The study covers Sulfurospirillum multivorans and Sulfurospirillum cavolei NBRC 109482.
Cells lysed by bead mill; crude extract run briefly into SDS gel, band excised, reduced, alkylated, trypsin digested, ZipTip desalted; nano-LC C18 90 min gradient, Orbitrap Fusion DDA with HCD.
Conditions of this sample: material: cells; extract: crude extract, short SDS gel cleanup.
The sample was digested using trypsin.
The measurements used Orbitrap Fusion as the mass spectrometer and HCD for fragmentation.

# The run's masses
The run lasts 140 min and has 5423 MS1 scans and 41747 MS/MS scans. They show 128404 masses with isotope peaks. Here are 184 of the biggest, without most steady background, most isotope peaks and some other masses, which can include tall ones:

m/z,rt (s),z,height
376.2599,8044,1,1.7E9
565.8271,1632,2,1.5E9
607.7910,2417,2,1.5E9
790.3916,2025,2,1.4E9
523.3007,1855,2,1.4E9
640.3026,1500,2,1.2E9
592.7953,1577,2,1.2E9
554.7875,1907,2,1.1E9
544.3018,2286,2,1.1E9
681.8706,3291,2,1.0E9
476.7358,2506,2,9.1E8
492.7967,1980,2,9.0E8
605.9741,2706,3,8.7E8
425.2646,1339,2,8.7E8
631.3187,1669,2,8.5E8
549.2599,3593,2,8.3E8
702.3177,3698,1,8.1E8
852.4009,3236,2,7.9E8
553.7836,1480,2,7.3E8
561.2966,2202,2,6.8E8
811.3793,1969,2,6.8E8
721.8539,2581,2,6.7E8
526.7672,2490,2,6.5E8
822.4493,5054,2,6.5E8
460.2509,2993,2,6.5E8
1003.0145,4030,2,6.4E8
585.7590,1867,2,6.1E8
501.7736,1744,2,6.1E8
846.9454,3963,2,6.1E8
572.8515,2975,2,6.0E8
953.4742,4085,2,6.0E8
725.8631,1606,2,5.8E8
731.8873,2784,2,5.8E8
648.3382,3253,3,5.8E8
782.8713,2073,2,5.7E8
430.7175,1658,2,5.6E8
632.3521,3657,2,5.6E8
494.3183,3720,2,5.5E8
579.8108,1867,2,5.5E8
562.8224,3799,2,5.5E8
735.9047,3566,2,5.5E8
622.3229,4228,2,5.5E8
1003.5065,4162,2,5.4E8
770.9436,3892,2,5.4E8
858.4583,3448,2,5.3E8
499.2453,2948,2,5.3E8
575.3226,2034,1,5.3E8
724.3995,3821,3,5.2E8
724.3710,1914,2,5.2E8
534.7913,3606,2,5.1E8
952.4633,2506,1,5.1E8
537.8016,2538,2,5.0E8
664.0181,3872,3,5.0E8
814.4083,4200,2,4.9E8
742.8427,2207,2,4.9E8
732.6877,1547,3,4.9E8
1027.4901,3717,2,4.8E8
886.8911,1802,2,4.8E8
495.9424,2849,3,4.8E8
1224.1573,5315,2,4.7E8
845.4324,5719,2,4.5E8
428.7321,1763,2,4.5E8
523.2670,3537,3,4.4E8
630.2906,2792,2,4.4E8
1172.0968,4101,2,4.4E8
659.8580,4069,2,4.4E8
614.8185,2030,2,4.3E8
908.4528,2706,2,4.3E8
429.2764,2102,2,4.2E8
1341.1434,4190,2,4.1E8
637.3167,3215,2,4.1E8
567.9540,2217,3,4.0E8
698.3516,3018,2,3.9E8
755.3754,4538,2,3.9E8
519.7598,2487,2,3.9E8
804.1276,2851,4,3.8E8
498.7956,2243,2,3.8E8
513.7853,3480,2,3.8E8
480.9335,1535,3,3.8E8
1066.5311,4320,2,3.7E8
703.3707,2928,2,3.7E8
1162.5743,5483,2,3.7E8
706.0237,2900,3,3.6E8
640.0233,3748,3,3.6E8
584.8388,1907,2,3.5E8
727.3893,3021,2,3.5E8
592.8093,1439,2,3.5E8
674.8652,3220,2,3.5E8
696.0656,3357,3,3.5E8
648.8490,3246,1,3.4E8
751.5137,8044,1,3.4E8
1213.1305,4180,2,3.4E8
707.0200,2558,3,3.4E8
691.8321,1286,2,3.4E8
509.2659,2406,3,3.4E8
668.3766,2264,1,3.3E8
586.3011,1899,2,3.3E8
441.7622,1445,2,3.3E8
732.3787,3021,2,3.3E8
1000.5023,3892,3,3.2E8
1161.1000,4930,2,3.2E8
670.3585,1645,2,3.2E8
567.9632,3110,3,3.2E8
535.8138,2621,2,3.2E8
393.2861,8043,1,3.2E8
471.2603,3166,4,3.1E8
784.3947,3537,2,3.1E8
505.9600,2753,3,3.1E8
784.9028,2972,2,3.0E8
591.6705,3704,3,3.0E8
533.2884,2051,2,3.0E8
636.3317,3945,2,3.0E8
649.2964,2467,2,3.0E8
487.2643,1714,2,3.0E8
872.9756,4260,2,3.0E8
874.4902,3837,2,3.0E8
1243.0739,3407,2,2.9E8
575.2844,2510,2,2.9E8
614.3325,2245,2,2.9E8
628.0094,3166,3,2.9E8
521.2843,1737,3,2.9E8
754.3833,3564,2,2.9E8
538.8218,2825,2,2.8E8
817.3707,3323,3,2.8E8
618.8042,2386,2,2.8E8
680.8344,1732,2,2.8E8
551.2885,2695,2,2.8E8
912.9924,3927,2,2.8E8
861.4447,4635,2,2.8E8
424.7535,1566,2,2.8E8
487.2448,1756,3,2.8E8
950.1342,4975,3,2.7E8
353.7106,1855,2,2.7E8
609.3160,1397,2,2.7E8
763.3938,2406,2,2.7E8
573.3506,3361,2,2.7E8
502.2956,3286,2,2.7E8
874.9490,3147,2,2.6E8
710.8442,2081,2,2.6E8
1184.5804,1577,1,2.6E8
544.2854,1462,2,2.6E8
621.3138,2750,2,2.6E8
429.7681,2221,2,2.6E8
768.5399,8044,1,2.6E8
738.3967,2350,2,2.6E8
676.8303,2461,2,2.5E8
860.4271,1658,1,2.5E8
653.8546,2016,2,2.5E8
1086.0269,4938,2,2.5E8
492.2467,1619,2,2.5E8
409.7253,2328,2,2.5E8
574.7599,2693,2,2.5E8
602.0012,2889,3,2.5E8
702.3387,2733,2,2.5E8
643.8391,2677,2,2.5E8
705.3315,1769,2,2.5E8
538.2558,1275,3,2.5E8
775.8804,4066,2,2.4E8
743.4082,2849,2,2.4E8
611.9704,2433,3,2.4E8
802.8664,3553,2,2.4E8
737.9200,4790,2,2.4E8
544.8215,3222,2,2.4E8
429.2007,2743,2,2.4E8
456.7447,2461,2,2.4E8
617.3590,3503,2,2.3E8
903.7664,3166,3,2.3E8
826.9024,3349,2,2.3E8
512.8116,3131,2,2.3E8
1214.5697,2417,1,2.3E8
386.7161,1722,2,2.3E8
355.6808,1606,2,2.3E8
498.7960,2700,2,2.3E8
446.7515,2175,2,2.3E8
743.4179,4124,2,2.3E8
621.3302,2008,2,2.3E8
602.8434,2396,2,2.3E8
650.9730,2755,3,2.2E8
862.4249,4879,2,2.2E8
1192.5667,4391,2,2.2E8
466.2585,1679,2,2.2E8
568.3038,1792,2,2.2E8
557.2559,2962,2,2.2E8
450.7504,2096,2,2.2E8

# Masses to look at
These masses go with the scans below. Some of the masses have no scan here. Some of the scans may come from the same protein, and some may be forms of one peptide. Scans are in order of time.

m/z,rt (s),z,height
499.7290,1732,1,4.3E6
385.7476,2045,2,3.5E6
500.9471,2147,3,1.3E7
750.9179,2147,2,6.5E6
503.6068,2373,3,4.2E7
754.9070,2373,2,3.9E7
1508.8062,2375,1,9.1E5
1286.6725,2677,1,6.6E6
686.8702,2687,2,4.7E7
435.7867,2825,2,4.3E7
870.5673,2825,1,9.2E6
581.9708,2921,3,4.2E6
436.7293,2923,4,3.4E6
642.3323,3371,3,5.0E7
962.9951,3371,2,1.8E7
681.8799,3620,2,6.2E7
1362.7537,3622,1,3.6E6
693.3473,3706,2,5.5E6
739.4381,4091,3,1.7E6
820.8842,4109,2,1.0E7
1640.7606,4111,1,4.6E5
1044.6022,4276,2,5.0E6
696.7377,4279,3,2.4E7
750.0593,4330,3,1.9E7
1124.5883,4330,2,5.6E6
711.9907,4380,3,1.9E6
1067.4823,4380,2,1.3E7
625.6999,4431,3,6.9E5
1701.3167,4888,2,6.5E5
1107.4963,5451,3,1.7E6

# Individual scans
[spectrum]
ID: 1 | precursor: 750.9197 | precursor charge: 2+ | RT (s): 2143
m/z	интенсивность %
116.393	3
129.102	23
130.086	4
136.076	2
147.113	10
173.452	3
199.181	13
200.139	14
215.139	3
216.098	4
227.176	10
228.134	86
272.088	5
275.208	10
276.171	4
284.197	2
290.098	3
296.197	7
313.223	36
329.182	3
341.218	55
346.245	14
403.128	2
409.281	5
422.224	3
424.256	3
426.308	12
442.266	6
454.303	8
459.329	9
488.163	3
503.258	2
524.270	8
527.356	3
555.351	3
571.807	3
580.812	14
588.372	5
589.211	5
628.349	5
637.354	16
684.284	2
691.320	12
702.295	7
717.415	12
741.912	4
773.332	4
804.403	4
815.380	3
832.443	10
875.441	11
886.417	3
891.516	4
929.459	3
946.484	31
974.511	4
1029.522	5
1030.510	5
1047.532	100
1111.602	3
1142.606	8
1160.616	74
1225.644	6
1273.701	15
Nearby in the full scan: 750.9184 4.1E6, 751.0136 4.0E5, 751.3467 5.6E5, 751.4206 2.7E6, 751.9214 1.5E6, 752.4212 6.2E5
Assignment: GGIILTNDEEIAKK, probability 70%; alternatively GGIILTNDEELAKK, probability 30%
Assigned peaks, assuming the first:
147.11	y(1)
275.21	y(2)
346.25	y(3)
459.33	y(4)
588.37	y(5)
717.42	y(6)
832.44	y(7)
946.48	y(8)
1047.53	y(9)
524.27	y(9)++
1160.62	y(10)
580.81	y(10)++
1273.70	y(11)
637.35	y(11)++
228.13	b(3)
341.22	b(4)
454.30	b(5)
555.35	b(6)
129.10	y(1)-H2O
130.09	y(1)-NH3
929.46	y(8)-NH3
1029.52	y(9)-H2O
1030.51	y(9)-NH3
1142.61	y(10)-H2O
571.81	y(10)-H2O++
628.35	y(11)-H2O++
200.14	a(3)
313.22	a(4)
426.31	a(5)
527.36	a(6)
741.91	precursor-H2O++
199.18	internal II-CO
215.14	internal LT
216.10	internal TN
227.18	internal II
284.20	internal GII
329.18	internal LTN
442.27	internal ILTN
488.16	internal NDEE
Probable second peptide in the scan: FKNGYGTIVVSTSK, 2+, precursor 750.91. Ions: b(2) 276.17, y(4) 422.22, y(9) 891.52, y(11) 1111.60, y(12) 1225.64

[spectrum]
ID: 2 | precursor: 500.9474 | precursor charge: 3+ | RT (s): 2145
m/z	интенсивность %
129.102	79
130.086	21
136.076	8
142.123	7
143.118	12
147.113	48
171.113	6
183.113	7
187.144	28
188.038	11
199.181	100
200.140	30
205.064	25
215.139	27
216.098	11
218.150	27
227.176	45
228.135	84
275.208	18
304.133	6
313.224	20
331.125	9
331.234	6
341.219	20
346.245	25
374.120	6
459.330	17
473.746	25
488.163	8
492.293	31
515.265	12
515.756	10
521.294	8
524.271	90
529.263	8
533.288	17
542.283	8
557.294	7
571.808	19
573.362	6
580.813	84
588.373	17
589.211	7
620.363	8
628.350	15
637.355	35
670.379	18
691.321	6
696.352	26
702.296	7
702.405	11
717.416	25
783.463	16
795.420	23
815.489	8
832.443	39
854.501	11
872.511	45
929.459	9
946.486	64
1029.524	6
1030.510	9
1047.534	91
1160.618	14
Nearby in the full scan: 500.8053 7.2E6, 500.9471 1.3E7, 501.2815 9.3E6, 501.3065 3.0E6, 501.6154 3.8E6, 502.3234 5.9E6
Assignment: GGIILTNDEEIAKK, probability 70%; alternatively GGIILTNDEELAKK, probability 30%
Assigned peaks, assuming the first:
147.11	y(1)
275.21	y(2)
346.25	y(3)
459.33	y(4)
588.37	y(5)
717.42	y(6)
832.44	y(7)
946.49	y(8)
473.75	y(8)++
1047.53	y(9)
524.27	y(9)++
1160.62	y(10)
580.81	y(10)++
637.36	y(11)++
228.14	b(3)
341.22	b(4)
129.10	y(1)-H2O
130.09	y(1)-NH3
929.46	y(8)-NH3
1029.52	y(9)-H2O
1030.51	y(9)-NH3
515.27	y(9)-H2O++
515.76	y(9)-NH3++
571.81	y(10)-H2O++
628.35	y(11)-H2O++
200.14	a(3)
313.22	a(4)
143.12	internal GI-CO
171.11	internal GI
187.14	internal LT-CO
199.18	internal II-CO
215.14	internal LT
216.10	internal TN
227.18	internal II
331.13	internal TND
374.12	internal DEE
488.16	internal NDEE

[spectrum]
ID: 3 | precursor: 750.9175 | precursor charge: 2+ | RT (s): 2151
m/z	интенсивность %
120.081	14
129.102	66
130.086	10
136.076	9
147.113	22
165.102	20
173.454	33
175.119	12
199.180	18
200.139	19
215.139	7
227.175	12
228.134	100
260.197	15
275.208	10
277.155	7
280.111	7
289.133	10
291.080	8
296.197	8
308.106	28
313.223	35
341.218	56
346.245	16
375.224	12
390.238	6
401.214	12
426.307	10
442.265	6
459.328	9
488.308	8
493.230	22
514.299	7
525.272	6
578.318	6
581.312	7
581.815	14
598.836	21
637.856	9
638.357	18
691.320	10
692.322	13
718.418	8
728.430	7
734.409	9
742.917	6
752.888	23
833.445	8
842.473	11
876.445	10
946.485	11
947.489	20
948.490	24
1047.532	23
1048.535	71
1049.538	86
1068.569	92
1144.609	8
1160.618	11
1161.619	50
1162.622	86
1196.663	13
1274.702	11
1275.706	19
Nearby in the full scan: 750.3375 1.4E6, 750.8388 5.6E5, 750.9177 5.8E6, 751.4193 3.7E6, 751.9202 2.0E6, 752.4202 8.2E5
Assignment: GGIILTNDEEIAKK, probability 70%; alternatively GGIILTNDEELAKK, probability 25%
Assigned peaks, assuming the first:
147.11	y(1)
275.21	y(2)
346.25	y(3)
459.33	y(4)
946.49	y(8)
1047.53	y(9)
1160.62	y(10)
228.13	b(3)
341.22	b(4)
129.10	y(1)-H2O
130.09	y(1)-NH3
200.14	a(3)
313.22	a(4)
442.27	internal ILTN

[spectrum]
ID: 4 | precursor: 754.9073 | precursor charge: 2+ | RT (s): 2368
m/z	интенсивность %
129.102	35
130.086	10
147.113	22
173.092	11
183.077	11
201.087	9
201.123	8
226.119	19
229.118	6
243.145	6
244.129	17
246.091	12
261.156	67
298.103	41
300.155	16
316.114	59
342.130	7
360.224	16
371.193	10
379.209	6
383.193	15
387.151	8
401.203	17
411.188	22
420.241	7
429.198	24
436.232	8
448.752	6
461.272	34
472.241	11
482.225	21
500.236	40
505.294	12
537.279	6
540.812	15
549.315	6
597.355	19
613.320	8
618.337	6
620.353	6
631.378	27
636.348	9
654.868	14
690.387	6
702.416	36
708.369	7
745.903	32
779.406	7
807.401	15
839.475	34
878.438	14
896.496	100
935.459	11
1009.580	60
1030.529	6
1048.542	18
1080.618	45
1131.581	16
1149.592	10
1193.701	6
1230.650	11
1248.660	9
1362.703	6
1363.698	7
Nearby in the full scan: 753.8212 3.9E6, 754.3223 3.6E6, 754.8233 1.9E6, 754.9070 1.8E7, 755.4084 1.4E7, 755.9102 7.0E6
Assignment: EADLALGHAGITVNK, probability 99%
Assigned peaks:
147.11	y(1)
261.16	y(2)
360.22	y(3)
461.27	y(4)
631.38	y(6)
702.42	y(7)
839.48	y(8)
420.24	y(8)++
896.50	y(9)
448.75	y(9)++
1009.58	y(10)
505.29	y(10)++
1080.62	y(11)
540.81	y(11)++
1193.70	y(12)
597.36	y(12)++
654.87	y(13)++
690.39	y(14)++
201.09	b(2)
316.11	b(3)
429.20	b(4)
500.24	b(5)
613.32	b(6)
807.40	b(8)
878.44	b(9)
935.46	b(10)
1048.54	b(11)
1149.59	b(12)
1248.66	b(13)
1362.70	b(14)
129.10	y(1)-H2O
130.09	y(1)-NH3
243.15	y(2)-H2O
244.13	y(2)-NH3
183.08	b(2)-H2O
298.10	b(3)-H2O
411.19	b(4)-H2O
482.23	b(5)-H2O
1030.53	b(11)-H2O
1131.58	b(12)-H2O
1230.65	b(13)-H2O
173.09	a(2)
401.20	a(4)
472.24	a(5)
779.41	a(8)
745.90	precursor-H2O++
201.12	internal TV
229.12	internal DL
300.16	internal ADL
371.19	internal ADLA
379.21	internal ALGH
1363.70	b(14) iso1

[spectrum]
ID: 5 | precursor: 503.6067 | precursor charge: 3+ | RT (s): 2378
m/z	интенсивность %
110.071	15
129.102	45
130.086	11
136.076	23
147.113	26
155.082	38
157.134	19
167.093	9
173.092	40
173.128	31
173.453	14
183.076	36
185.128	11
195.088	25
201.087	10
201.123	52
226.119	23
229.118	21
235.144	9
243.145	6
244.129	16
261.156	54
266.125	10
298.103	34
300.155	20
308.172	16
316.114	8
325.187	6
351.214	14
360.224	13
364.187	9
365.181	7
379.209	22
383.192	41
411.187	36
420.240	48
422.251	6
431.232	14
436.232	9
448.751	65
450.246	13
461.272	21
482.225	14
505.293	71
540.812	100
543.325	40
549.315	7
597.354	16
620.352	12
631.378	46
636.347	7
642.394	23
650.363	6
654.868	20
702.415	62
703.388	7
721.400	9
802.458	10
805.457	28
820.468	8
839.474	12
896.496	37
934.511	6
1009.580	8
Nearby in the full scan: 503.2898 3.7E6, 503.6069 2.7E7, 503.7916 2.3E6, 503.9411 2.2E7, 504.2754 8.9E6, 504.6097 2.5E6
Same neutral mass as scan 4, at another charge and at about the same time. Recurring here: that scan's y(8)++, y(9), y(9)++, y(10), y(10)++, y(11)++, y(12)++ and y(13)++.
Assignment: EADLALGHAGITVNK, probability 99%
Assigned peaks:
147.11	y(1)
261.16	y(2)
360.22	y(3)
461.27	y(4)
631.38	y(6)
702.42	y(7)
839.47	y(8)
420.24	y(8)++
896.50	y(9)
448.75	y(9)++
1009.58	y(10)
505.29	y(10)++
540.81	y(11)++
597.35	y(12)++
654.87	y(13)++
201.09	b(2)
316.11	b(3)
129.10	y(1)-H2O
130.09	y(1)-NH3
243.15	y(2)-H2O
244.13	y(2)-NH3
183.08	b(2)-H2O
298.10	b(3)-H2O
411.19	b(4)-H2O
482.23	b(5)-H2O
173.09	a(2)
157.13	internal LA-CO
167.09	internal GH-CO
173.13	internal TV-CO
185.13	internal LA
195.09	internal GH
201.12	internal TV
229.12	internal DL
266.13	internal GHA
300.16	internal ADL
308.17	internal LGH
379.21	internal ALGH
110.07	immonium H

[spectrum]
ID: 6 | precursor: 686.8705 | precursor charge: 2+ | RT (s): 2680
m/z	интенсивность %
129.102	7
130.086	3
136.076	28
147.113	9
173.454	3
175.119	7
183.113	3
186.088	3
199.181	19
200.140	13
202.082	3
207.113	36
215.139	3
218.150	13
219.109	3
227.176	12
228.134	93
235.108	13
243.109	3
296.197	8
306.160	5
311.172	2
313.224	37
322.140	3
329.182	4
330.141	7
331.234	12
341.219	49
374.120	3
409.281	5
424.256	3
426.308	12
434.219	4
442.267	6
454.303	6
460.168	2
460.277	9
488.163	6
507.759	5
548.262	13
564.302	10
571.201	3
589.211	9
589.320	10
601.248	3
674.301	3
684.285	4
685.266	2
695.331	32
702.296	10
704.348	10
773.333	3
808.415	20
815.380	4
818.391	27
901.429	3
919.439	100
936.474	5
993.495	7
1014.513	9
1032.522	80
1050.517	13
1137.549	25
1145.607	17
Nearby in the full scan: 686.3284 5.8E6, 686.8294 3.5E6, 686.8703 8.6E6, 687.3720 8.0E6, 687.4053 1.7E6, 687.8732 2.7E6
Assignment: GGIILTNDEEIAK, probability 70%; alternatively GGIILTNDEELAK, probability 30%
Assigned peaks, assuming the first:
147.11	y(1)
218.15	y(2)
331.23	y(3)
460.28	y(4)
589.32	y(5)
704.35	y(6)
818.39	y(7)
919.44	y(8)
1032.52	y(9)
1145.61	y(10)
228.13	b(3)
341.22	b(4)
454.30	b(5)
129.10	y(1)-H2O
130.09	y(1)-NH3
313.22	y(3)-H2O
442.27	y(4)-H2O
901.43	y(8)-H2O
1014.51	y(9)-H2O
507.76	y(9)-H2O++
564.30	y(10)-H2O++
200.14	a(3)
426.31	a(5)
199.18	internal II-CO
215.14	internal LT
227.18	internal II
311.17	internal LTN-H2O
329.18	internal LTN
374.12	internal DEE
460.17	internal TNDE
488.16	internal NDEE

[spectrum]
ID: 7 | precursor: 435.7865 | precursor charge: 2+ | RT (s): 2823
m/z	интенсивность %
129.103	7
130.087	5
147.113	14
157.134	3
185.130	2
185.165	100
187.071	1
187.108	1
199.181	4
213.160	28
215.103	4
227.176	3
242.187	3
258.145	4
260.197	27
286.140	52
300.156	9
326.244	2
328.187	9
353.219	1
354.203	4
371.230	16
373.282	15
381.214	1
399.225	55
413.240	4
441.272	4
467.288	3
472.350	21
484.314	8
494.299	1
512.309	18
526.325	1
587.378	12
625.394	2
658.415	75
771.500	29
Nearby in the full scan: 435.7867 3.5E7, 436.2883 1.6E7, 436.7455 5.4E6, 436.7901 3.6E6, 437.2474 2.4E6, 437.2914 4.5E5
Assignment: VLADVLIK, probability 99%
Assigned peaks:
147.11	y(1)
260.20	y(2)
373.28	y(3)
472.35	y(4)
587.38	y(5)
658.42	y(6)
771.50	y(7)
213.16	b(2)
399.23	b(4)
129.10	y(1)-H2O
130.09	y(1)-NH3
242.19	y(2)-H2O
381.21	b(4)-H2O
185.17	a(2)
371.23	a(4)
157.13	internal LA-CO
185.13	internal LA
187.07	internal AD
187.11	internal DV-CO
199.18	internal LI-CO
215.10	internal DV
227.18	internal LI
286.14	internal ADV
300.16	internal LAD
326.24	internal VLI
328.19	internal DVL
441.27	internal DVLI

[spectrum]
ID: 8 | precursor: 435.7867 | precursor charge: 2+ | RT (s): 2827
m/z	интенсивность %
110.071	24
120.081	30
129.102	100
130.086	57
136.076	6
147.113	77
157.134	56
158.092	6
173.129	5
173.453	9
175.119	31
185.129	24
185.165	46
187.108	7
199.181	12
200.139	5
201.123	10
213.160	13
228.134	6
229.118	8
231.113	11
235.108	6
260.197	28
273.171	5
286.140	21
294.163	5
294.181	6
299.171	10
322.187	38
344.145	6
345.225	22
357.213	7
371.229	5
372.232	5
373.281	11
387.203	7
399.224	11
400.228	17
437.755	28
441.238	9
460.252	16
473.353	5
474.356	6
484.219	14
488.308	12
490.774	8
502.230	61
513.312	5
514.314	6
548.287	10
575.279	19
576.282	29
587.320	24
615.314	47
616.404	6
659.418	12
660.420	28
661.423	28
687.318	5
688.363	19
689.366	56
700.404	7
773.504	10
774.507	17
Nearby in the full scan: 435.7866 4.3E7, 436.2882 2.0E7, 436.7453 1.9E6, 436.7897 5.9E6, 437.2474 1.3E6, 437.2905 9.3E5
The same precursor as scan 7 and at about the same time. Shared peaks include scan 7's b(2), b(4), y(1), y(2) and y(3).
Assignment: VLADVLIK, probability 95%
Assigned peaks:
147.11	y(1)
260.20	y(2)
373.28	y(3)
213.16	b(2)
399.22	b(4)
129.10	y(1)-H2O
130.09	y(1)-NH3
185.17	a(2)
371.23	a(4)
Probable second peptide in the scan: ALLDDLGR, 2+, precursor 436.75. Ions: y(1) 175.12, b(2) 185.13, y(3) 345.23, y(4) 460.25, y(5) 575.28, y(6) 688.36

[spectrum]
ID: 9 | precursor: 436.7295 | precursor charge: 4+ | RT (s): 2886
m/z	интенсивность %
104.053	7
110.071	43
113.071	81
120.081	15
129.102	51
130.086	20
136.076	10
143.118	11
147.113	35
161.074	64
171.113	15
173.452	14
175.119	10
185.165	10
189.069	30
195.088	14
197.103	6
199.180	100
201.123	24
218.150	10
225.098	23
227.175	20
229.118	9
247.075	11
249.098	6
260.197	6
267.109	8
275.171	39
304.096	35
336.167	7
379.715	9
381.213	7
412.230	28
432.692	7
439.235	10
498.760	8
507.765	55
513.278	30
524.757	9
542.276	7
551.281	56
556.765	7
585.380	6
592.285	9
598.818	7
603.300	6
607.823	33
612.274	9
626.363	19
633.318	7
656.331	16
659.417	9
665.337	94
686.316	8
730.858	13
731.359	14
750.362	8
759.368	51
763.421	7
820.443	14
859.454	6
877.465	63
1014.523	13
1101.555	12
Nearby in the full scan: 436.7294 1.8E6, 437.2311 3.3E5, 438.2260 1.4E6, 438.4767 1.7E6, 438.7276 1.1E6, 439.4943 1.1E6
Assignment: ILGMDLSHGGHLTHGAK, probability 99%
Assigned peaks:
147.11	y(1)
218.15	y(2)
275.17	y(3)
412.23	y(4)
513.28	y(5)
626.36	y(6)
763.42	y(7)
820.44	y(8)
877.47	y(9)
439.24	y(9)++
1014.52	y(10)
507.77	y(10)++
1101.56	y(11)
551.28	y(11)++
607.82	y(12)++
665.34	y(13)++
730.86	y(14)++
759.37	y(15)++
227.18	b(2)
129.10	y(1)-H2O
130.09	y(1)-NH3
201.12	y(2)-NH3
859.45	y(9)-H2O
498.76	y(10)-H2O++
542.28	y(11)-H2O++
598.82	y(12)-H2O++
656.33	y(13)-H2O++
750.36	y(15)-H2O++
199.18	a(2)
143.12	internal LG-CO
161.07	internal GM-CO
171.11	internal LG
189.07	internal GM
195.09	internal HG
197.10	internal SH-CO
225.10	internal SH
229.12	internal DL
247.08	internal MD
304.10	internal GMD
104.05	immonium M
110.07	immonium H
731.36	y(14)++ iso1

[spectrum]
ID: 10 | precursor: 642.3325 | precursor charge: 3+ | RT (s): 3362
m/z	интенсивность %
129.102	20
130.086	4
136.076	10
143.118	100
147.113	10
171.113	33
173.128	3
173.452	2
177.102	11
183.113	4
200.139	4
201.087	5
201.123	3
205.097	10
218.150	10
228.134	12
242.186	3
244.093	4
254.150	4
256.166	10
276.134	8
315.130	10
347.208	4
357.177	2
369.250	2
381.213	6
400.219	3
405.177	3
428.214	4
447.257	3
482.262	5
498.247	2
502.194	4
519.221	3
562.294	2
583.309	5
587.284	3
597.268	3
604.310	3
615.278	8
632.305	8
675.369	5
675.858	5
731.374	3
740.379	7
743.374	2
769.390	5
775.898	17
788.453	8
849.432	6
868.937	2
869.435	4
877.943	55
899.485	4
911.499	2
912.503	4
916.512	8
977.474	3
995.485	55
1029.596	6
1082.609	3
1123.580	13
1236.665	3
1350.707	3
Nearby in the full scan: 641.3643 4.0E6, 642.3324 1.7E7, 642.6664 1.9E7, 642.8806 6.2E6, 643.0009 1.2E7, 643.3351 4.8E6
Assignment: AVGFAENLKPEWTTYAK, probability 99%
Assigned peaks:
147.11	y(1)
218.15	y(2)
381.21	y(3)
482.26	y(4)
583.31	y(5)
769.39	y(6)
995.49	y(8)
498.25	y(8)++
1123.58	y(9)
562.29	y(9)++
1236.67	y(10)
1350.71	y(11)
675.86	y(11)++
740.38	y(12)++
775.90	y(13)++
849.43	y(14)++
877.94	y(15)++
171.11	b(2)
228.13	b(3)
129.10	y(1)-H2O
130.09	y(1)-NH3
201.12	y(2)-NH3
977.47	y(8)-H2O
731.37	y(12)-H2O++
868.94	y(15)-H2O++
869.44	y(15)-NH3++
912.50	b(9)-H2O
143.12	a(2)
200.14	a(3)
177.10	internal GF-CO
201.09	internal AE
205.10	internal GF
242.19	internal LK
244.09	internal EN
276.13	internal GFA
315.13	internal AEN
357.18	internal ENL
405.18	internal GFAE
428.21	internal AENL
615.28	internal PEWTT
136.08	immonium Y

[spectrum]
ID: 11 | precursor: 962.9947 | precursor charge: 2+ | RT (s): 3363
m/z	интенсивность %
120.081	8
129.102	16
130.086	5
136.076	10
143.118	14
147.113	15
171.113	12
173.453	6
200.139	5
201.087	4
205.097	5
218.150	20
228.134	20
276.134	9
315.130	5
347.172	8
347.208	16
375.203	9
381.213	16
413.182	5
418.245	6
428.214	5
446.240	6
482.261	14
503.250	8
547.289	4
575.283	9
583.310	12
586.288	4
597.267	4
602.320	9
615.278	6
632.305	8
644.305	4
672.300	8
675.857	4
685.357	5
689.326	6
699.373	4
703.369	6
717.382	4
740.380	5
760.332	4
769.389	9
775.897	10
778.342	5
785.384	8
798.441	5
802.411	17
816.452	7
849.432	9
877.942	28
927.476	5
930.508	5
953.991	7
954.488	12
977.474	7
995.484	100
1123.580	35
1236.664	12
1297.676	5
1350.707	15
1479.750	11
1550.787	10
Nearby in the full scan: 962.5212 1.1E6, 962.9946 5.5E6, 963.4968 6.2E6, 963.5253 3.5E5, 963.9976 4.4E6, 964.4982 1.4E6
Same neutral mass as scan 10, in a different charge state and at about the same time. Shared peaks include that scan's y(9), y(10), y(11), y(11)++, y(12)++, y(13)++, y(14)++ and y(15)++.
Assignment: AVGFAENLKPEWTTYAK, probability 99%
Assigned peaks:
147.11	y(1)
218.15	y(2)
381.21	y(3)
482.26	y(4)
583.31	y(5)
769.39	y(6)
995.48	y(8)
1123.58	y(9)
1236.66	y(10)
1350.71	y(11)
675.86	y(11)++
1479.75	y(12)
740.38	y(12)++
1550.79	y(13)
775.90	y(13)++
849.43	y(14)++
877.94	y(15)++
927.48	y(16)++
171.11	b(2)
228.13	b(3)
375.20	b(4)
446.24	b(5)
575.28	b(6)
689.33	b(7)
802.41	b(8)
930.51	b(9)
129.10	y(1)-H2O
130.09	y(1)-NH3
977.47	y(8)-H2O
672.30	b(7)-NH3
785.38	b(8)-NH3
143.12	a(2)
200.14	a(3)
347.21	a(4)
418.25	a(5)
547.29	a(6)
953.99	precursor-H2O++
954.49	precursor-NH3++
201.09	internal AE
205.10	internal GF
276.13	internal GFA
315.13	internal AEN
413.18	internal PEW
428.21	internal AENL
615.28	internal PEWTT
778.34	internal PEWTTY
120.08	immonium F
136.08	immonium Y

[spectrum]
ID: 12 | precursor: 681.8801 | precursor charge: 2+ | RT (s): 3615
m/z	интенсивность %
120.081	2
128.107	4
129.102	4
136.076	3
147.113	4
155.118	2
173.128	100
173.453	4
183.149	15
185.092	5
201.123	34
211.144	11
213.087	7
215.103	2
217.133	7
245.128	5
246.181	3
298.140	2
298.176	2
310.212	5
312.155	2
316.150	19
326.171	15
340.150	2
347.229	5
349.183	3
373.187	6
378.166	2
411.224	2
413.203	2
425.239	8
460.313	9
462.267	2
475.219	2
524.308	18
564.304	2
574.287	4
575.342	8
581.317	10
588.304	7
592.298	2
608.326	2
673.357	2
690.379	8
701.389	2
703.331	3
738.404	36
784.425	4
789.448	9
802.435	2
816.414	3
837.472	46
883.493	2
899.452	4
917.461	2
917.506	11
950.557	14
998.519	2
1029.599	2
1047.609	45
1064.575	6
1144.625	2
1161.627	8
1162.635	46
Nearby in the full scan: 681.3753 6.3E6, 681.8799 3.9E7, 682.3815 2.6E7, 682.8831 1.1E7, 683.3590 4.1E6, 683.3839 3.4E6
Assignment: TVDPIVYDLTVK, probability 99%
Assigned peaks:
147.11	y(1)
246.18	y(2)
347.23	y(3)
460.31	y(4)
575.34	y(5)
738.40	y(6)
837.47	y(7)
950.56	y(8)
1047.61	y(9)
524.31	y(9)++
1162.64	y(10)
201.12	b(2)
316.15	b(3)
413.20	b(4)
129.10	y(1)-H2O
1029.60	y(9)-H2O
1144.63	y(10)-H2O
298.14	b(3)-H2O
998.52	b(9)-H2O
173.13	a(2)
183.15	internal PI-CO
185.09	internal DP-CO
211.14	internal PI
213.09	internal DP
215.10	internal VD
310.21	internal PIV
312.16	internal VDP
326.17	internal DPI
378.17	internal VYD
425.24	internal VDPI
588.30	internal PIVYD
701.39	internal PIVYDL
136.08	immonium Y

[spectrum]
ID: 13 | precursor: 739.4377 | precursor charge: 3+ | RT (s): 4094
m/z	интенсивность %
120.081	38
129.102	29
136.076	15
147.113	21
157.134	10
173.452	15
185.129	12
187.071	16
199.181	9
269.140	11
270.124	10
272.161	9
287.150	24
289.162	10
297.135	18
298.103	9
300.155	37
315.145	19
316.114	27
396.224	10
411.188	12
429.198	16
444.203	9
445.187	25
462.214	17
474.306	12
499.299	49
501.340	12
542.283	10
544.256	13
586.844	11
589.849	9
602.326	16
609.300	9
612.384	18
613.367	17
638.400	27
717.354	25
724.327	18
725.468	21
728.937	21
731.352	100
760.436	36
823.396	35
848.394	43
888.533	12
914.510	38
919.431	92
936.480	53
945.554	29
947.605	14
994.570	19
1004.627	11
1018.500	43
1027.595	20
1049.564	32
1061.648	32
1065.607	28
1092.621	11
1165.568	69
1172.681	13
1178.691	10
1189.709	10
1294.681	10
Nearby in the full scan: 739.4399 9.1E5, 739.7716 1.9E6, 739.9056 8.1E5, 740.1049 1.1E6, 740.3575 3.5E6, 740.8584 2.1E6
Assignment: KVNSAIFPGIQGGPLVHVIAAK, probability 90%
Assigned peaks:
147.11	y(1)
501.34	y(5)
638.40	y(6)
947.61	y(9)
474.31	y(9)++
1004.63	y(10)
1061.65	y(11)
1189.71	y(12)
728.94	y(15)++
613.37	b(6)
760.44	b(7)
914.51	b(9)
1027.60	b(10)
129.10	y(1)-H2O
272.16	y(3)-NH3
1172.68	y(12)-NH3
586.84	y(12)-NH3++
396.22	internal PGIQ
120.08	immonium F
Probable second peptide in the scan: EGEIIIVDEFTGR, 2+, precursor 739.38. Ions: b(2) 187.07, b(3) 316.11, b(4) 429.20, b(5) 542.28, y(5) 609.30, y(6) 724.33, y(7) 823.40, y(8) 936.48, y(9) 1049.56

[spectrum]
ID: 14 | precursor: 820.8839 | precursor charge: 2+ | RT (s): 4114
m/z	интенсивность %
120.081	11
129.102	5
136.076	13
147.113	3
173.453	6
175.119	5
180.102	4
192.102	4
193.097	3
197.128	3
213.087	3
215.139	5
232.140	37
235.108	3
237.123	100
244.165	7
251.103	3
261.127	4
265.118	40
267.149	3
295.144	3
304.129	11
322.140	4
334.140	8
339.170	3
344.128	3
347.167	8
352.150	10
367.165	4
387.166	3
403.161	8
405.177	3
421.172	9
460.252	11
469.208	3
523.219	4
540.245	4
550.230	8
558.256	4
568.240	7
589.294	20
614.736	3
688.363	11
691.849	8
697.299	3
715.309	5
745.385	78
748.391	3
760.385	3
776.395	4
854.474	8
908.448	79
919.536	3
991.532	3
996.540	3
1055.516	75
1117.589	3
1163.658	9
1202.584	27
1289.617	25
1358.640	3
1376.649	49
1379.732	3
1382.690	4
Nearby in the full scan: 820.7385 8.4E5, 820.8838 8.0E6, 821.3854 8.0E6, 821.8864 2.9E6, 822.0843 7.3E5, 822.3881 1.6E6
Assignment: TYSSFFYGVELDGR, probability 99%
Assigned peaks:
175.12	y(1)
232.14	y(2)
347.17	y(3)
460.25	y(4)
589.29	y(5)
688.36	y(6)
745.39	y(7)
908.45	y(8)
1055.52	y(9)
1202.58	y(10)
1289.62	y(11)
1376.65	y(12)
265.12	b(2)
352.15	b(3)
1358.64	y(12)-H2O
334.14	b(3)-H2O
421.17	b(4)-H2O
568.24	b(5)-H2O
715.31	b(6)-H2O
237.12	a(2)
235.11	internal SF
251.10	internal YS
267.15	internal FF-CO
295.14	internal FF
304.13	internal SSF-H2O
322.14	internal SSF
469.21	internal SSFF
120.08	immonium F
136.08	immonium Y

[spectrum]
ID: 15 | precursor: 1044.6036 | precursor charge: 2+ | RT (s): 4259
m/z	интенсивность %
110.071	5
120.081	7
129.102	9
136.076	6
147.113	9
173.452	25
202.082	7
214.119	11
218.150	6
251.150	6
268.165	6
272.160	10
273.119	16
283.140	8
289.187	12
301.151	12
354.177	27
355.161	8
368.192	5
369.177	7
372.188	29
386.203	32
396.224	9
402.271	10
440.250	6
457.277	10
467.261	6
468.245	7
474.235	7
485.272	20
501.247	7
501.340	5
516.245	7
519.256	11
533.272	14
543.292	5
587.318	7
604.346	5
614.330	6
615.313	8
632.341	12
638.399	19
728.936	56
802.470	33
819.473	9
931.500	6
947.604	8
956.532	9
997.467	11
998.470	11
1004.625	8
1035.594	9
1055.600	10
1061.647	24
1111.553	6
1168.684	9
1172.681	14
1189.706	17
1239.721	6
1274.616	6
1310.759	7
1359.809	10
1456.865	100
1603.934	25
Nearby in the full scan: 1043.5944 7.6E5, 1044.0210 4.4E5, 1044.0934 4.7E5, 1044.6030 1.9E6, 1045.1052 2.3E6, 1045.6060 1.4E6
Relative to scan 13, the neutral mass is about 128.10 Da lighter. The peaks in common include scan 13's y(1), y(5), y(6), y(9), y(10), y(11), y(12) and y(15)++. Moved by the same mass: scan 13's b(6) to 485.27 (b(5) here), b(7) to 632.34 (b(6) here).
Assignment: VNSAIFPGIQGGPLVHVIAAK, probability 98%
Assigned peaks:
147.11	y(1)
218.15	y(2)
289.19	y(3)
402.27	y(4)
501.34	y(5)
638.40	y(6)
947.60	y(9)
1004.63	y(10)
1061.65	y(11)
1189.71	y(12)
1359.81	y(14)
1456.87	y(15)
728.94	y(15)++
1603.93	y(16)
802.47	y(16)++
214.12	b(2)
301.15	b(3)
372.19	b(4)
485.27	b(5)
632.34	b(6)
129.10	y(1)-H2O
272.16	y(3)-NH3
1172.68	y(12)-NH3
283.14	b(3)-H2O
354.18	b(4)-H2O
355.16	b(4)-NH3
467.26	b(5)-H2O
468.25	b(5)-NH3
614.33	b(6)-H2O
615.31	b(6)-NH3
457.28	a(5)
604.35	a(6)
1035.59	precursor-H2O++
202.08	internal NS
268.17	internal PGI
273.12	internal NSA
386.20	internal NSAI
396.22	internal PGIQ
110.07	immonium H
120.08	immonium F

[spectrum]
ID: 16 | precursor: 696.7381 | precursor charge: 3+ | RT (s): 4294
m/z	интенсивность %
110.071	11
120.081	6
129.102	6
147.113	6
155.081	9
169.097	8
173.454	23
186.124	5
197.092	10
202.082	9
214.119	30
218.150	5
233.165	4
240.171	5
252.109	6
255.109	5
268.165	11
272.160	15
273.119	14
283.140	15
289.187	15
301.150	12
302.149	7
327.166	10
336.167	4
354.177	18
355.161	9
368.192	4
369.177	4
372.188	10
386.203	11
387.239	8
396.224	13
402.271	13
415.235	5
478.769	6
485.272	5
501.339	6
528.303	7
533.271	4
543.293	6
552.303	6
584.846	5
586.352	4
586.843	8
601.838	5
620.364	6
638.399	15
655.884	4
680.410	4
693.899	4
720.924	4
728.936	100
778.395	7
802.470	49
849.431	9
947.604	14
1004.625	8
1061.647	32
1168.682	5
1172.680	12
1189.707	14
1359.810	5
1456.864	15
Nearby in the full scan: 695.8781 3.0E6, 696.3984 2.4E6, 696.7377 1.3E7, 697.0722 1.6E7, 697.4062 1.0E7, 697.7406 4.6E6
Same neutral mass as scan 15, at another charge. The peaks in common include that scan's y(9), y(10), y(11), y(12), y(14), y(15), y(15)++ and y(16)++.
Assignment: VNSAIFPGIQGGPLVHVIAAK, probability 99%
Assigned peaks:
147.11	y(1)
218.15	y(2)
289.19	y(3)
402.27	y(4)
501.34	y(5)
638.40	y(6)
947.60	y(9)
1004.63	y(10)
1061.65	y(11)
1189.71	y(12)
1359.81	y(14)
680.41	y(14)++
1456.86	y(15)
728.94	y(15)++
802.47	y(16)++
214.12	b(2)
301.15	b(3)
372.19	b(4)
485.27	b(5)
129.10	y(1)-H2O
272.16	y(3)-NH3
1172.68	y(12)-NH3
586.84	y(12)-NH3++
197.09	b(2)-NH3
283.14	b(3)-H2O
354.18	b(4)-H2O
355.16	b(4)-NH3
186.12	a(2)
155.08	internal PG
202.08	internal NS
255.11	internal NSA-H2O
268.17	internal PGI
273.12	internal NSA
302.15	internal FPG
386.20	internal NSAI
396.22	internal PGIQ
415.24	internal IFPG
110.07	immonium H
120.08	immonium F

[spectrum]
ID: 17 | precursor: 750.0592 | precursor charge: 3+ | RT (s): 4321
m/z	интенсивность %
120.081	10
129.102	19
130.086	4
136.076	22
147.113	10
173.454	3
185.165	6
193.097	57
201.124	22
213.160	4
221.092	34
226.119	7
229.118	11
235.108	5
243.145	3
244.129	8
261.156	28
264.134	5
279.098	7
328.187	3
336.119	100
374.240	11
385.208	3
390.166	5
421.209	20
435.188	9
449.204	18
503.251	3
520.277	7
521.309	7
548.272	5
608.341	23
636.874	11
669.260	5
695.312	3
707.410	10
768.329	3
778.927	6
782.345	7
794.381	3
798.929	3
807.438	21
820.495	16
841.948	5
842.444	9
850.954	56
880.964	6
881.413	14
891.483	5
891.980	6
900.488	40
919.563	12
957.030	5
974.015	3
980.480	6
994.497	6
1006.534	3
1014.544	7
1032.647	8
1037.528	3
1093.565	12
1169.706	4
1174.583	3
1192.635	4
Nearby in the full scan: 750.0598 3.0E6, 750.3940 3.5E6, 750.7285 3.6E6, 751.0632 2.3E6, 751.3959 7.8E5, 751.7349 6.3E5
Assignment: GYDIVSGGTDNHLVLVSFLNK, probability 99%
Assigned peaks:
147.11	y(1)
261.16	y(2)
374.24	y(3)
521.31	y(4)
608.34	y(5)
707.41	y(6)
820.50	y(7)
919.56	y(8)
1032.65	y(9)
1169.71	y(10)
778.93	y(14)++
807.44	y(15)++
850.95	y(16)++
900.49	y(17)++
957.03	y(18)++
1014.54	y(19)++
221.09	b(2)
336.12	b(3)
449.20	b(4)
548.27	b(5)
129.10	y(1)-H2O
130.09	y(1)-NH3
243.15	y(2)-H2O
244.13	y(2)-NH3
798.93	y(15)-NH3++
841.95	y(16)-H2O++
842.44	y(16)-NH3++
891.48	y(17)-H2O++
891.98	y(17)-NH3++
193.10	a(2)
421.21	a(4)
520.28	a(5)
185.17	internal IV-CO
201.12	internal DI-CO
213.16	internal IV
229.12	internal DI
235.11	internal SF
279.10	internal YD
328.19	internal DIV
120.08	immonium F
136.08	immonium Y

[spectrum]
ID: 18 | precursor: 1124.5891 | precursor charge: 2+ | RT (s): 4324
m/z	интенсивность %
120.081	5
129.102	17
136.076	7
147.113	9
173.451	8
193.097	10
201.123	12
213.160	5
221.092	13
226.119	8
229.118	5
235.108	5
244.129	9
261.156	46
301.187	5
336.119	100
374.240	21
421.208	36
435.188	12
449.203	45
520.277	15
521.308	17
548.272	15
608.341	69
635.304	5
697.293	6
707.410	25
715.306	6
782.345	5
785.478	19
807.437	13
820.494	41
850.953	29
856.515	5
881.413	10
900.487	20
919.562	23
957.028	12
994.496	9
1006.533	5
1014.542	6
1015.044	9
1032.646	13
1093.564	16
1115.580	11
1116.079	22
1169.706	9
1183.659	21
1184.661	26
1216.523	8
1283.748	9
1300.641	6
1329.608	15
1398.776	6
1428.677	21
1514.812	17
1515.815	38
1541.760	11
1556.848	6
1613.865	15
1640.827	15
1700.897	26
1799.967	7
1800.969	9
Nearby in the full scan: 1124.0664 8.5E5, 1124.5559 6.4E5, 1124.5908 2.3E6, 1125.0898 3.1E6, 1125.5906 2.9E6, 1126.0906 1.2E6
Same neutral mass as scan 17, in a different charge state and at about the same time. Recurring here: that scan's y(8), y(9), y(10), y(15)++, y(16)++, y(17)++, y(18)++ and y(19)++.
Assignment: GYDIVSGGTDNHLVLVSFLNK, probability 99%
Assigned peaks:
147.11	y(1)
261.16	y(2)
374.24	y(3)
521.31	y(4)
608.34	y(5)
707.41	y(6)
820.49	y(7)
919.56	y(8)
1032.65	y(9)
1169.71	y(10)
1283.75	y(11)
1398.78	y(12)
1556.85	y(14)
1613.87	y(15)
807.44	y(15)++
1700.90	y(16)
850.95	y(16)++
1799.97	y(17)
900.49	y(17)++
957.03	y(18)++
1014.54	y(19)++
221.09	b(2)
336.12	b(3)
449.20	b(4)
548.27	b(5)
635.30	b(6)
1216.52	b(12)
1329.61	b(13)
1428.68	b(14)
1541.76	b(15)
1640.83	b(16)
129.10	y(1)-H2O
244.13	y(2)-NH3
193.10	a(2)
421.21	a(4)
520.28	a(5)
1115.58	precursor-H2O++
1116.08	precursor-NH3++
201.12	internal DI-CO
213.16	internal IV
229.12	internal DI
235.11	internal SF
120.08	immonium F
136.08	immonium Y
1015.04	y(19)++ iso1
1800.97	y(17) iso1

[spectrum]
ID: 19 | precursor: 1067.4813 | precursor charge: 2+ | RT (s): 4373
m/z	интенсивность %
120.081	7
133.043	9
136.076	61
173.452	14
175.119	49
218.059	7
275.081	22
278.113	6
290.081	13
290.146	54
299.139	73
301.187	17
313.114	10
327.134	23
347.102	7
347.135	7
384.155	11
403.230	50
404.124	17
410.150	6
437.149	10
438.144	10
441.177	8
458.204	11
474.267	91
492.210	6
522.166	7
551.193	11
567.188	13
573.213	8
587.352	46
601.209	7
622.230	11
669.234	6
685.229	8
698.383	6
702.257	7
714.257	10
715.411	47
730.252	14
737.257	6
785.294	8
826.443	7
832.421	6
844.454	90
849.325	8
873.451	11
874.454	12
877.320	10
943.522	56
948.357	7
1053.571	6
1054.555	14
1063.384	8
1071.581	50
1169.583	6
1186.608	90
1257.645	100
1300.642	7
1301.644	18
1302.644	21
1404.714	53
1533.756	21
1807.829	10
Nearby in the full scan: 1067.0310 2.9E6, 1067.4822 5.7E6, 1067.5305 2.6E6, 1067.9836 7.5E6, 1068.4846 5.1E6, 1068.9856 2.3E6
Assignment: YYGGC[Carbamidomethyl]EFADQVEQLAIDR, probability 99%
Assigned peaks:
175.12	y(1)
290.15	y(2)
403.23	y(3)
474.27	y(4)
587.35	y(5)
715.41	y(6)
844.45	y(7)
943.52	y(8)
1071.58	y(9)
1186.61	y(10)
1257.65	y(11)
1404.71	y(12)
1533.76	y(13)
1807.83	y(16)
327.13	b(2)
384.16	b(3)
441.18	b(4)
601.21	b(5)
730.25	b(6)
877.32	b(7)
948.36	b(8)
1063.38	b(9)
698.38	y(6)-NH3
826.44	y(7)-H2O
1053.57	y(9)-H2O
1054.56	y(9)-NH3
1169.58	y(10)-NH3
299.14	a(2)
573.21	a(5)
702.26	a(6)
849.33	a(7)
218.06	internal GC[Carbamidomethyl]
275.08	internal GGC[Carbamidomethyl]
278.11	internal YGG
290.08	internal C[Carbamidomethyl]E
347.10	internal GC[Carbamidomethyl]E
404.12	internal GGC[Carbamidomethyl]E
437.15	internal C[Carbamidomethyl]EF
438.14	internal YGGC[Carbamidomethyl]
120.08	immonium F
133.04	immonium C(cam)
136.08	immonium Y
Probable second peptide in the scan: TGFGEINLPAMQPGSSIMPGK, 2+, precursor 1066.53. Ions: y(3) 301.19, b(5) 492.21, b(8) 832.42, y(9) 873.45, y(13) 1300.64

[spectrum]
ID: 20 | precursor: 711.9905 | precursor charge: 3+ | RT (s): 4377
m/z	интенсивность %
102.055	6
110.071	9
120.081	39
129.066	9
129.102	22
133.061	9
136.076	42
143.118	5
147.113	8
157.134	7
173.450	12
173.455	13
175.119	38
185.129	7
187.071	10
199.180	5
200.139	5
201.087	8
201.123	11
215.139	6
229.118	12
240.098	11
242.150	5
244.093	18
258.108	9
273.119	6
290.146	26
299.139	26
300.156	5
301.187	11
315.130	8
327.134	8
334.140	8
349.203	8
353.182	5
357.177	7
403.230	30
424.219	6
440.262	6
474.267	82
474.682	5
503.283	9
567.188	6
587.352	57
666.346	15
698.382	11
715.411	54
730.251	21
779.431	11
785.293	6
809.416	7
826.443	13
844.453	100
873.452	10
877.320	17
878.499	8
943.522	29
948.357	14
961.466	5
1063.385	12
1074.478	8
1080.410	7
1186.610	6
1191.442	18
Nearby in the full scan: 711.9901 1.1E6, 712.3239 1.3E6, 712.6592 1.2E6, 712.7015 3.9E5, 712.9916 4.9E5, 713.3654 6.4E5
Same neutral mass as scan 19, at another charge and at about the same time. Shared peaks include scan 19's y(2), y(3), y(4), y(5), y(6), y(7), y(8) and y(10).
Assignment: YYGGC[Carbamidomethyl]EFADQVEQLAIDR, probability 99%
Assigned peaks:
175.12	y(1)
290.15	y(2)
403.23	y(3)
474.27	y(4)
587.35	y(5)
715.41	y(6)
844.45	y(7)
943.52	y(8)
1186.61	y(10)
327.13	b(2)
730.25	b(6)
877.32	b(7)
948.36	b(8)
1063.39	b(9)
1191.44	b(10)
273.12	y(2)-NH3
698.38	y(6)-NH3
349.20	y(6)-H2O++
826.44	y(7)-H2O
299.14	a(2)
157.13	internal LA-CO
185.13	internal LA
187.07	internal AD
201.12	internal VE-CO
229.12	internal VE
240.10	internal EQ-H2O
242.15	internal QL
244.09	internal DQ
258.11	internal EQ
300.16	internal AID
315.13	internal ADQ
334.14	internal FAD
357.18	internal QVE
102.06	immonium E
120.08	immonium F
136.08	immonium Y

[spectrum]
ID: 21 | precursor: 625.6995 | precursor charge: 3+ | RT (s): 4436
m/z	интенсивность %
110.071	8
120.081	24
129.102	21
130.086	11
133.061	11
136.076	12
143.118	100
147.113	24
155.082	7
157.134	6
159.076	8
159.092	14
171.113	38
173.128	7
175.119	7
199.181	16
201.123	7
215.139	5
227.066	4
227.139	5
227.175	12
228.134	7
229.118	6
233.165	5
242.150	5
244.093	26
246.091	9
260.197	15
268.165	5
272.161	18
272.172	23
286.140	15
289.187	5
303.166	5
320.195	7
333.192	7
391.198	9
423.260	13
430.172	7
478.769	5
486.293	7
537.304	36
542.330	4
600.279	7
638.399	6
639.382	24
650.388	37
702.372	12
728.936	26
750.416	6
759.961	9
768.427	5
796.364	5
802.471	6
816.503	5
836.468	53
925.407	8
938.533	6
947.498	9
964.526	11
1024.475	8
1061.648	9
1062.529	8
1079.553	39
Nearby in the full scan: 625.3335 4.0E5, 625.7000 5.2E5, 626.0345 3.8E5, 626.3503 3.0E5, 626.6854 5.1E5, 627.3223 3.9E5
Relative to scan 16, the neutral mass is about 213.12 Da lighter. Shared peaks include scan 16's y(1), y(3), y(6), y(11), y(15)++ and y(16)++. Moved by the same mass: that scan's b(4) to 159.08 (b(2) here), b(5) to 272.16 (b(3) here).
Assignment: SAIFPGIQGGPLVHVIAAK, probability 90%
Assigned peaks:
147.11	y(1)
289.19	y(3)
638.40	y(6)
1061.65	y(11)
728.94	y(15)++
802.47	y(16)++
159.08	b(2)
272.16	b(3)
129.10	y(1)-H2O
130.09	y(1)-NH3
201.12	y(2)-NH3
110.07	immonium H
120.08	immonium F

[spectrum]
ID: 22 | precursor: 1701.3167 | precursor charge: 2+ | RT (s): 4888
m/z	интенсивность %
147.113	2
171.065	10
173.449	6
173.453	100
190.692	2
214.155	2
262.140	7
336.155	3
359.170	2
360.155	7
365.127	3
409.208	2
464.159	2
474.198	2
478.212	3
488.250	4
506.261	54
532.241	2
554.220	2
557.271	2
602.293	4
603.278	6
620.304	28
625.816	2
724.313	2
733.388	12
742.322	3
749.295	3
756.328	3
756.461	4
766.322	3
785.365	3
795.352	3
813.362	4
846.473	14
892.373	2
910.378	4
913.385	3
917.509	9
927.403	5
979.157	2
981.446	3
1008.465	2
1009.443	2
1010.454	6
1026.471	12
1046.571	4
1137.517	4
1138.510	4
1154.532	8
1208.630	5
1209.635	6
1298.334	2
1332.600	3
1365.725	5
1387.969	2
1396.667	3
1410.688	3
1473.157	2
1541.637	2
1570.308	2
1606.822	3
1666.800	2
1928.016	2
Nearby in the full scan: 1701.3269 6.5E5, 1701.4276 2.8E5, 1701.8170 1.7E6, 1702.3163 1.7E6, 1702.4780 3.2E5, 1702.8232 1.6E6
Assignment: LFGC[Carbamidomethyl]TYANVQPNSGSQANQGVYQALLNPFDK, probability 99%
Assigned peaks:
147.11	y(1)
262.14	y(2)
409.21	y(3)
506.26	y(4)
620.30	y(5)
733.39	y(6)
846.47	y(7)
917.51	y(8)
1208.63	y(10)
1606.82	y(14)
478.21	b(4)
742.32	b(6)
813.36	b(7)
927.40	b(8)
1026.47	b(9)
1154.53	b(10)
488.25	y(4)-H2O
602.29	y(5)-H2O
603.28	y(5)-NH3
724.31	b(6)-H2O
795.35	b(7)-H2O
910.38	b(8)-NH3
1008.47	b(9)-H2O
1009.44	b(9)-NH3
785.37	a(7)
336.16	internal TYA
359.17	internal NPF
360.16	internal PFD
365.13	internal FGC[Carbamidomethyl]
474.20	internal NPFD
1209.64	y(10) iso1

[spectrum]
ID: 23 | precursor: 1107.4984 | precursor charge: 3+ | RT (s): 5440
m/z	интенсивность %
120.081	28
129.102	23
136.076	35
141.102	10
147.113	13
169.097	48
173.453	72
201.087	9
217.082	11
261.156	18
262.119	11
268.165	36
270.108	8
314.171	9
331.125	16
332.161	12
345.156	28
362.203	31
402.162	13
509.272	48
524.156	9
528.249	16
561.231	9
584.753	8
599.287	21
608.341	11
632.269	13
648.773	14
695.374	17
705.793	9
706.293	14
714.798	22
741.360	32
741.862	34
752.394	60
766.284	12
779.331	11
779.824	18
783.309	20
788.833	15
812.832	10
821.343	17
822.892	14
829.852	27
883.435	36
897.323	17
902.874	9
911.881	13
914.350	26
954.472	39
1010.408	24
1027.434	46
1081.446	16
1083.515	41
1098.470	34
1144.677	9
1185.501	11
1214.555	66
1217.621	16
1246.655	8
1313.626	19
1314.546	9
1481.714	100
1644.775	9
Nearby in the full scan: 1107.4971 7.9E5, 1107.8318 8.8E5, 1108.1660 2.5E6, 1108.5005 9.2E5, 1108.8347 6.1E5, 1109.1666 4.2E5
Assignment: QC[Carbamidomethyl]DHLEMIASENFTYPAVMEAMGSVFTNK, probability 99%
Assigned peaks:
147.11	y(1)
261.16	y(2)
362.20	y(3)
509.27	y(4)
608.34	y(5)
695.37	y(6)
752.39	y(7)
883.44	y(8)
954.47	y(9)
1083.52	y(10)
1214.56	y(11)
1313.63	y(12)
1481.71	y(14)
741.36	y(14)++
1644.78	y(15)
822.89	y(15)++
783.31	b(6)
914.35	b(7)
1027.43	b(8)
1098.47	b(9)
1185.50	b(10)
1314.55	b(11)
714.80	b(12)++
129.10	y(1)-H2O
524.16	b(4)-NH3
766.28	b(6)-NH3
897.32	b(7)-NH3
1010.41	b(8)-NH3
1081.45	b(9)-NH3
648.77	b(11)-H2O++
705.79	b(12)-H2O++
779.33	b(13)-H2O++
779.82	b(13)-NH3++
829.85	b(14)-H2O++
911.88	b(15)-NH3++
141.10	internal PA-CO
169.10	internal PA
201.09	internal EA
217.08	internal SE
262.12	internal NF
268.17	internal PAV
331.13	internal SEN
332.16	internal YPA
402.16	internal ASEN
528.25	internal PAVME
599.29	internal PAVMEA
120.08	immonium F
136.08	immonium Y
706.29	b(12)-H2O++ iso1
741.86	y(14)++ iso1

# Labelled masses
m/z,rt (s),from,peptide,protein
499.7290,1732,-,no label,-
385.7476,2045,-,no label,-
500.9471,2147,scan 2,GGIILTNDEEIAKK (I or L uncertain),glyA1
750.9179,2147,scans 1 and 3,GGIILTNDEEIAKK (I or L uncertain),glyA1
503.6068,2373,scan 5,EADLALGHAGITVNK,glyA1
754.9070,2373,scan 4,EADLALGHAGITVNK,glyA1
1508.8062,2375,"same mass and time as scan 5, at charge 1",EADLALGHAGITVNK,glyA1
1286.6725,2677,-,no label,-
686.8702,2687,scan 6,GGIILTNDEEIAK (I or L uncertain),glyA1
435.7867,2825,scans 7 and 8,VLADVLIK,glyA1
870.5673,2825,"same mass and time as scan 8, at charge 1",VLADVLIK,glyA1
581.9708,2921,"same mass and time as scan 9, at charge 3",ILGMDLSHGGHLTHGAK,glyA1
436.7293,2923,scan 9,ILGMDLSHGGHLTHGAK,glyA1
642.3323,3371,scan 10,AVGFAENLKPEWTTYAK,glyA1
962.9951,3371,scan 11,AVGFAENLKPEWTTYAK,glyA1
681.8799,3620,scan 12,TVDPIVYDLTVK,glyA1
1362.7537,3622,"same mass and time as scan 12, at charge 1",TVDPIVYDLTVK,glyA1
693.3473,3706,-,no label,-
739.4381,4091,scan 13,KVNSAIFPGIQGGPLVHVIAAK,glyA1
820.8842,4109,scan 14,TYSSFFYGVELDGR,glyA1
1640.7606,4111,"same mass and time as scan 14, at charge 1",TYSSFFYGVELDGR,glyA1
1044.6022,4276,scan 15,VNSAIFPGIQGGPLVHVIAAK,glyA1
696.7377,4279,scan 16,VNSAIFPGIQGGPLVHVIAAK,glyA1
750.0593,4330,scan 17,GYDIVSGGTDNHLVLVSFLNK,glyA1
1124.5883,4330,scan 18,GYDIVSGGTDNHLVLVSFLNK,glyA1
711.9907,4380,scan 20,YYGGC[Carbamidomethyl]EFADQVEQLAIDR,glyA1
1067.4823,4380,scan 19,YYGGC[Carbamidomethyl]EFADQVEQLAIDR,glyA1
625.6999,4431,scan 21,SAIFPGIQGGPLVHVIAAK,glyA1
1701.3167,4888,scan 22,LFGC[Carbamidomethyl]TYANVQPNSGSQANQGVYQALLNPFDK,glyA1
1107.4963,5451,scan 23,QC[Carbamidomethyl]DHLEMIASENFTYPAVMEAMGSVFTNK,glyA1

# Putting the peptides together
- Scans 1, 2, 3, 4, 5, 6, 7, 8, 9, 10, 11, 12, 13, 14, 15, 16, 17, 18, 19, 20, 21, 22 and 23: 15 peptides of Serine hydroxymethyltransferase (glyA1, A0AA86ALX2). These scans cover residues 6-17, 22-50, 60-77, 81-128, 135-148, 232-283, 291-298, 300-320 and 326-340 of its 415 residues.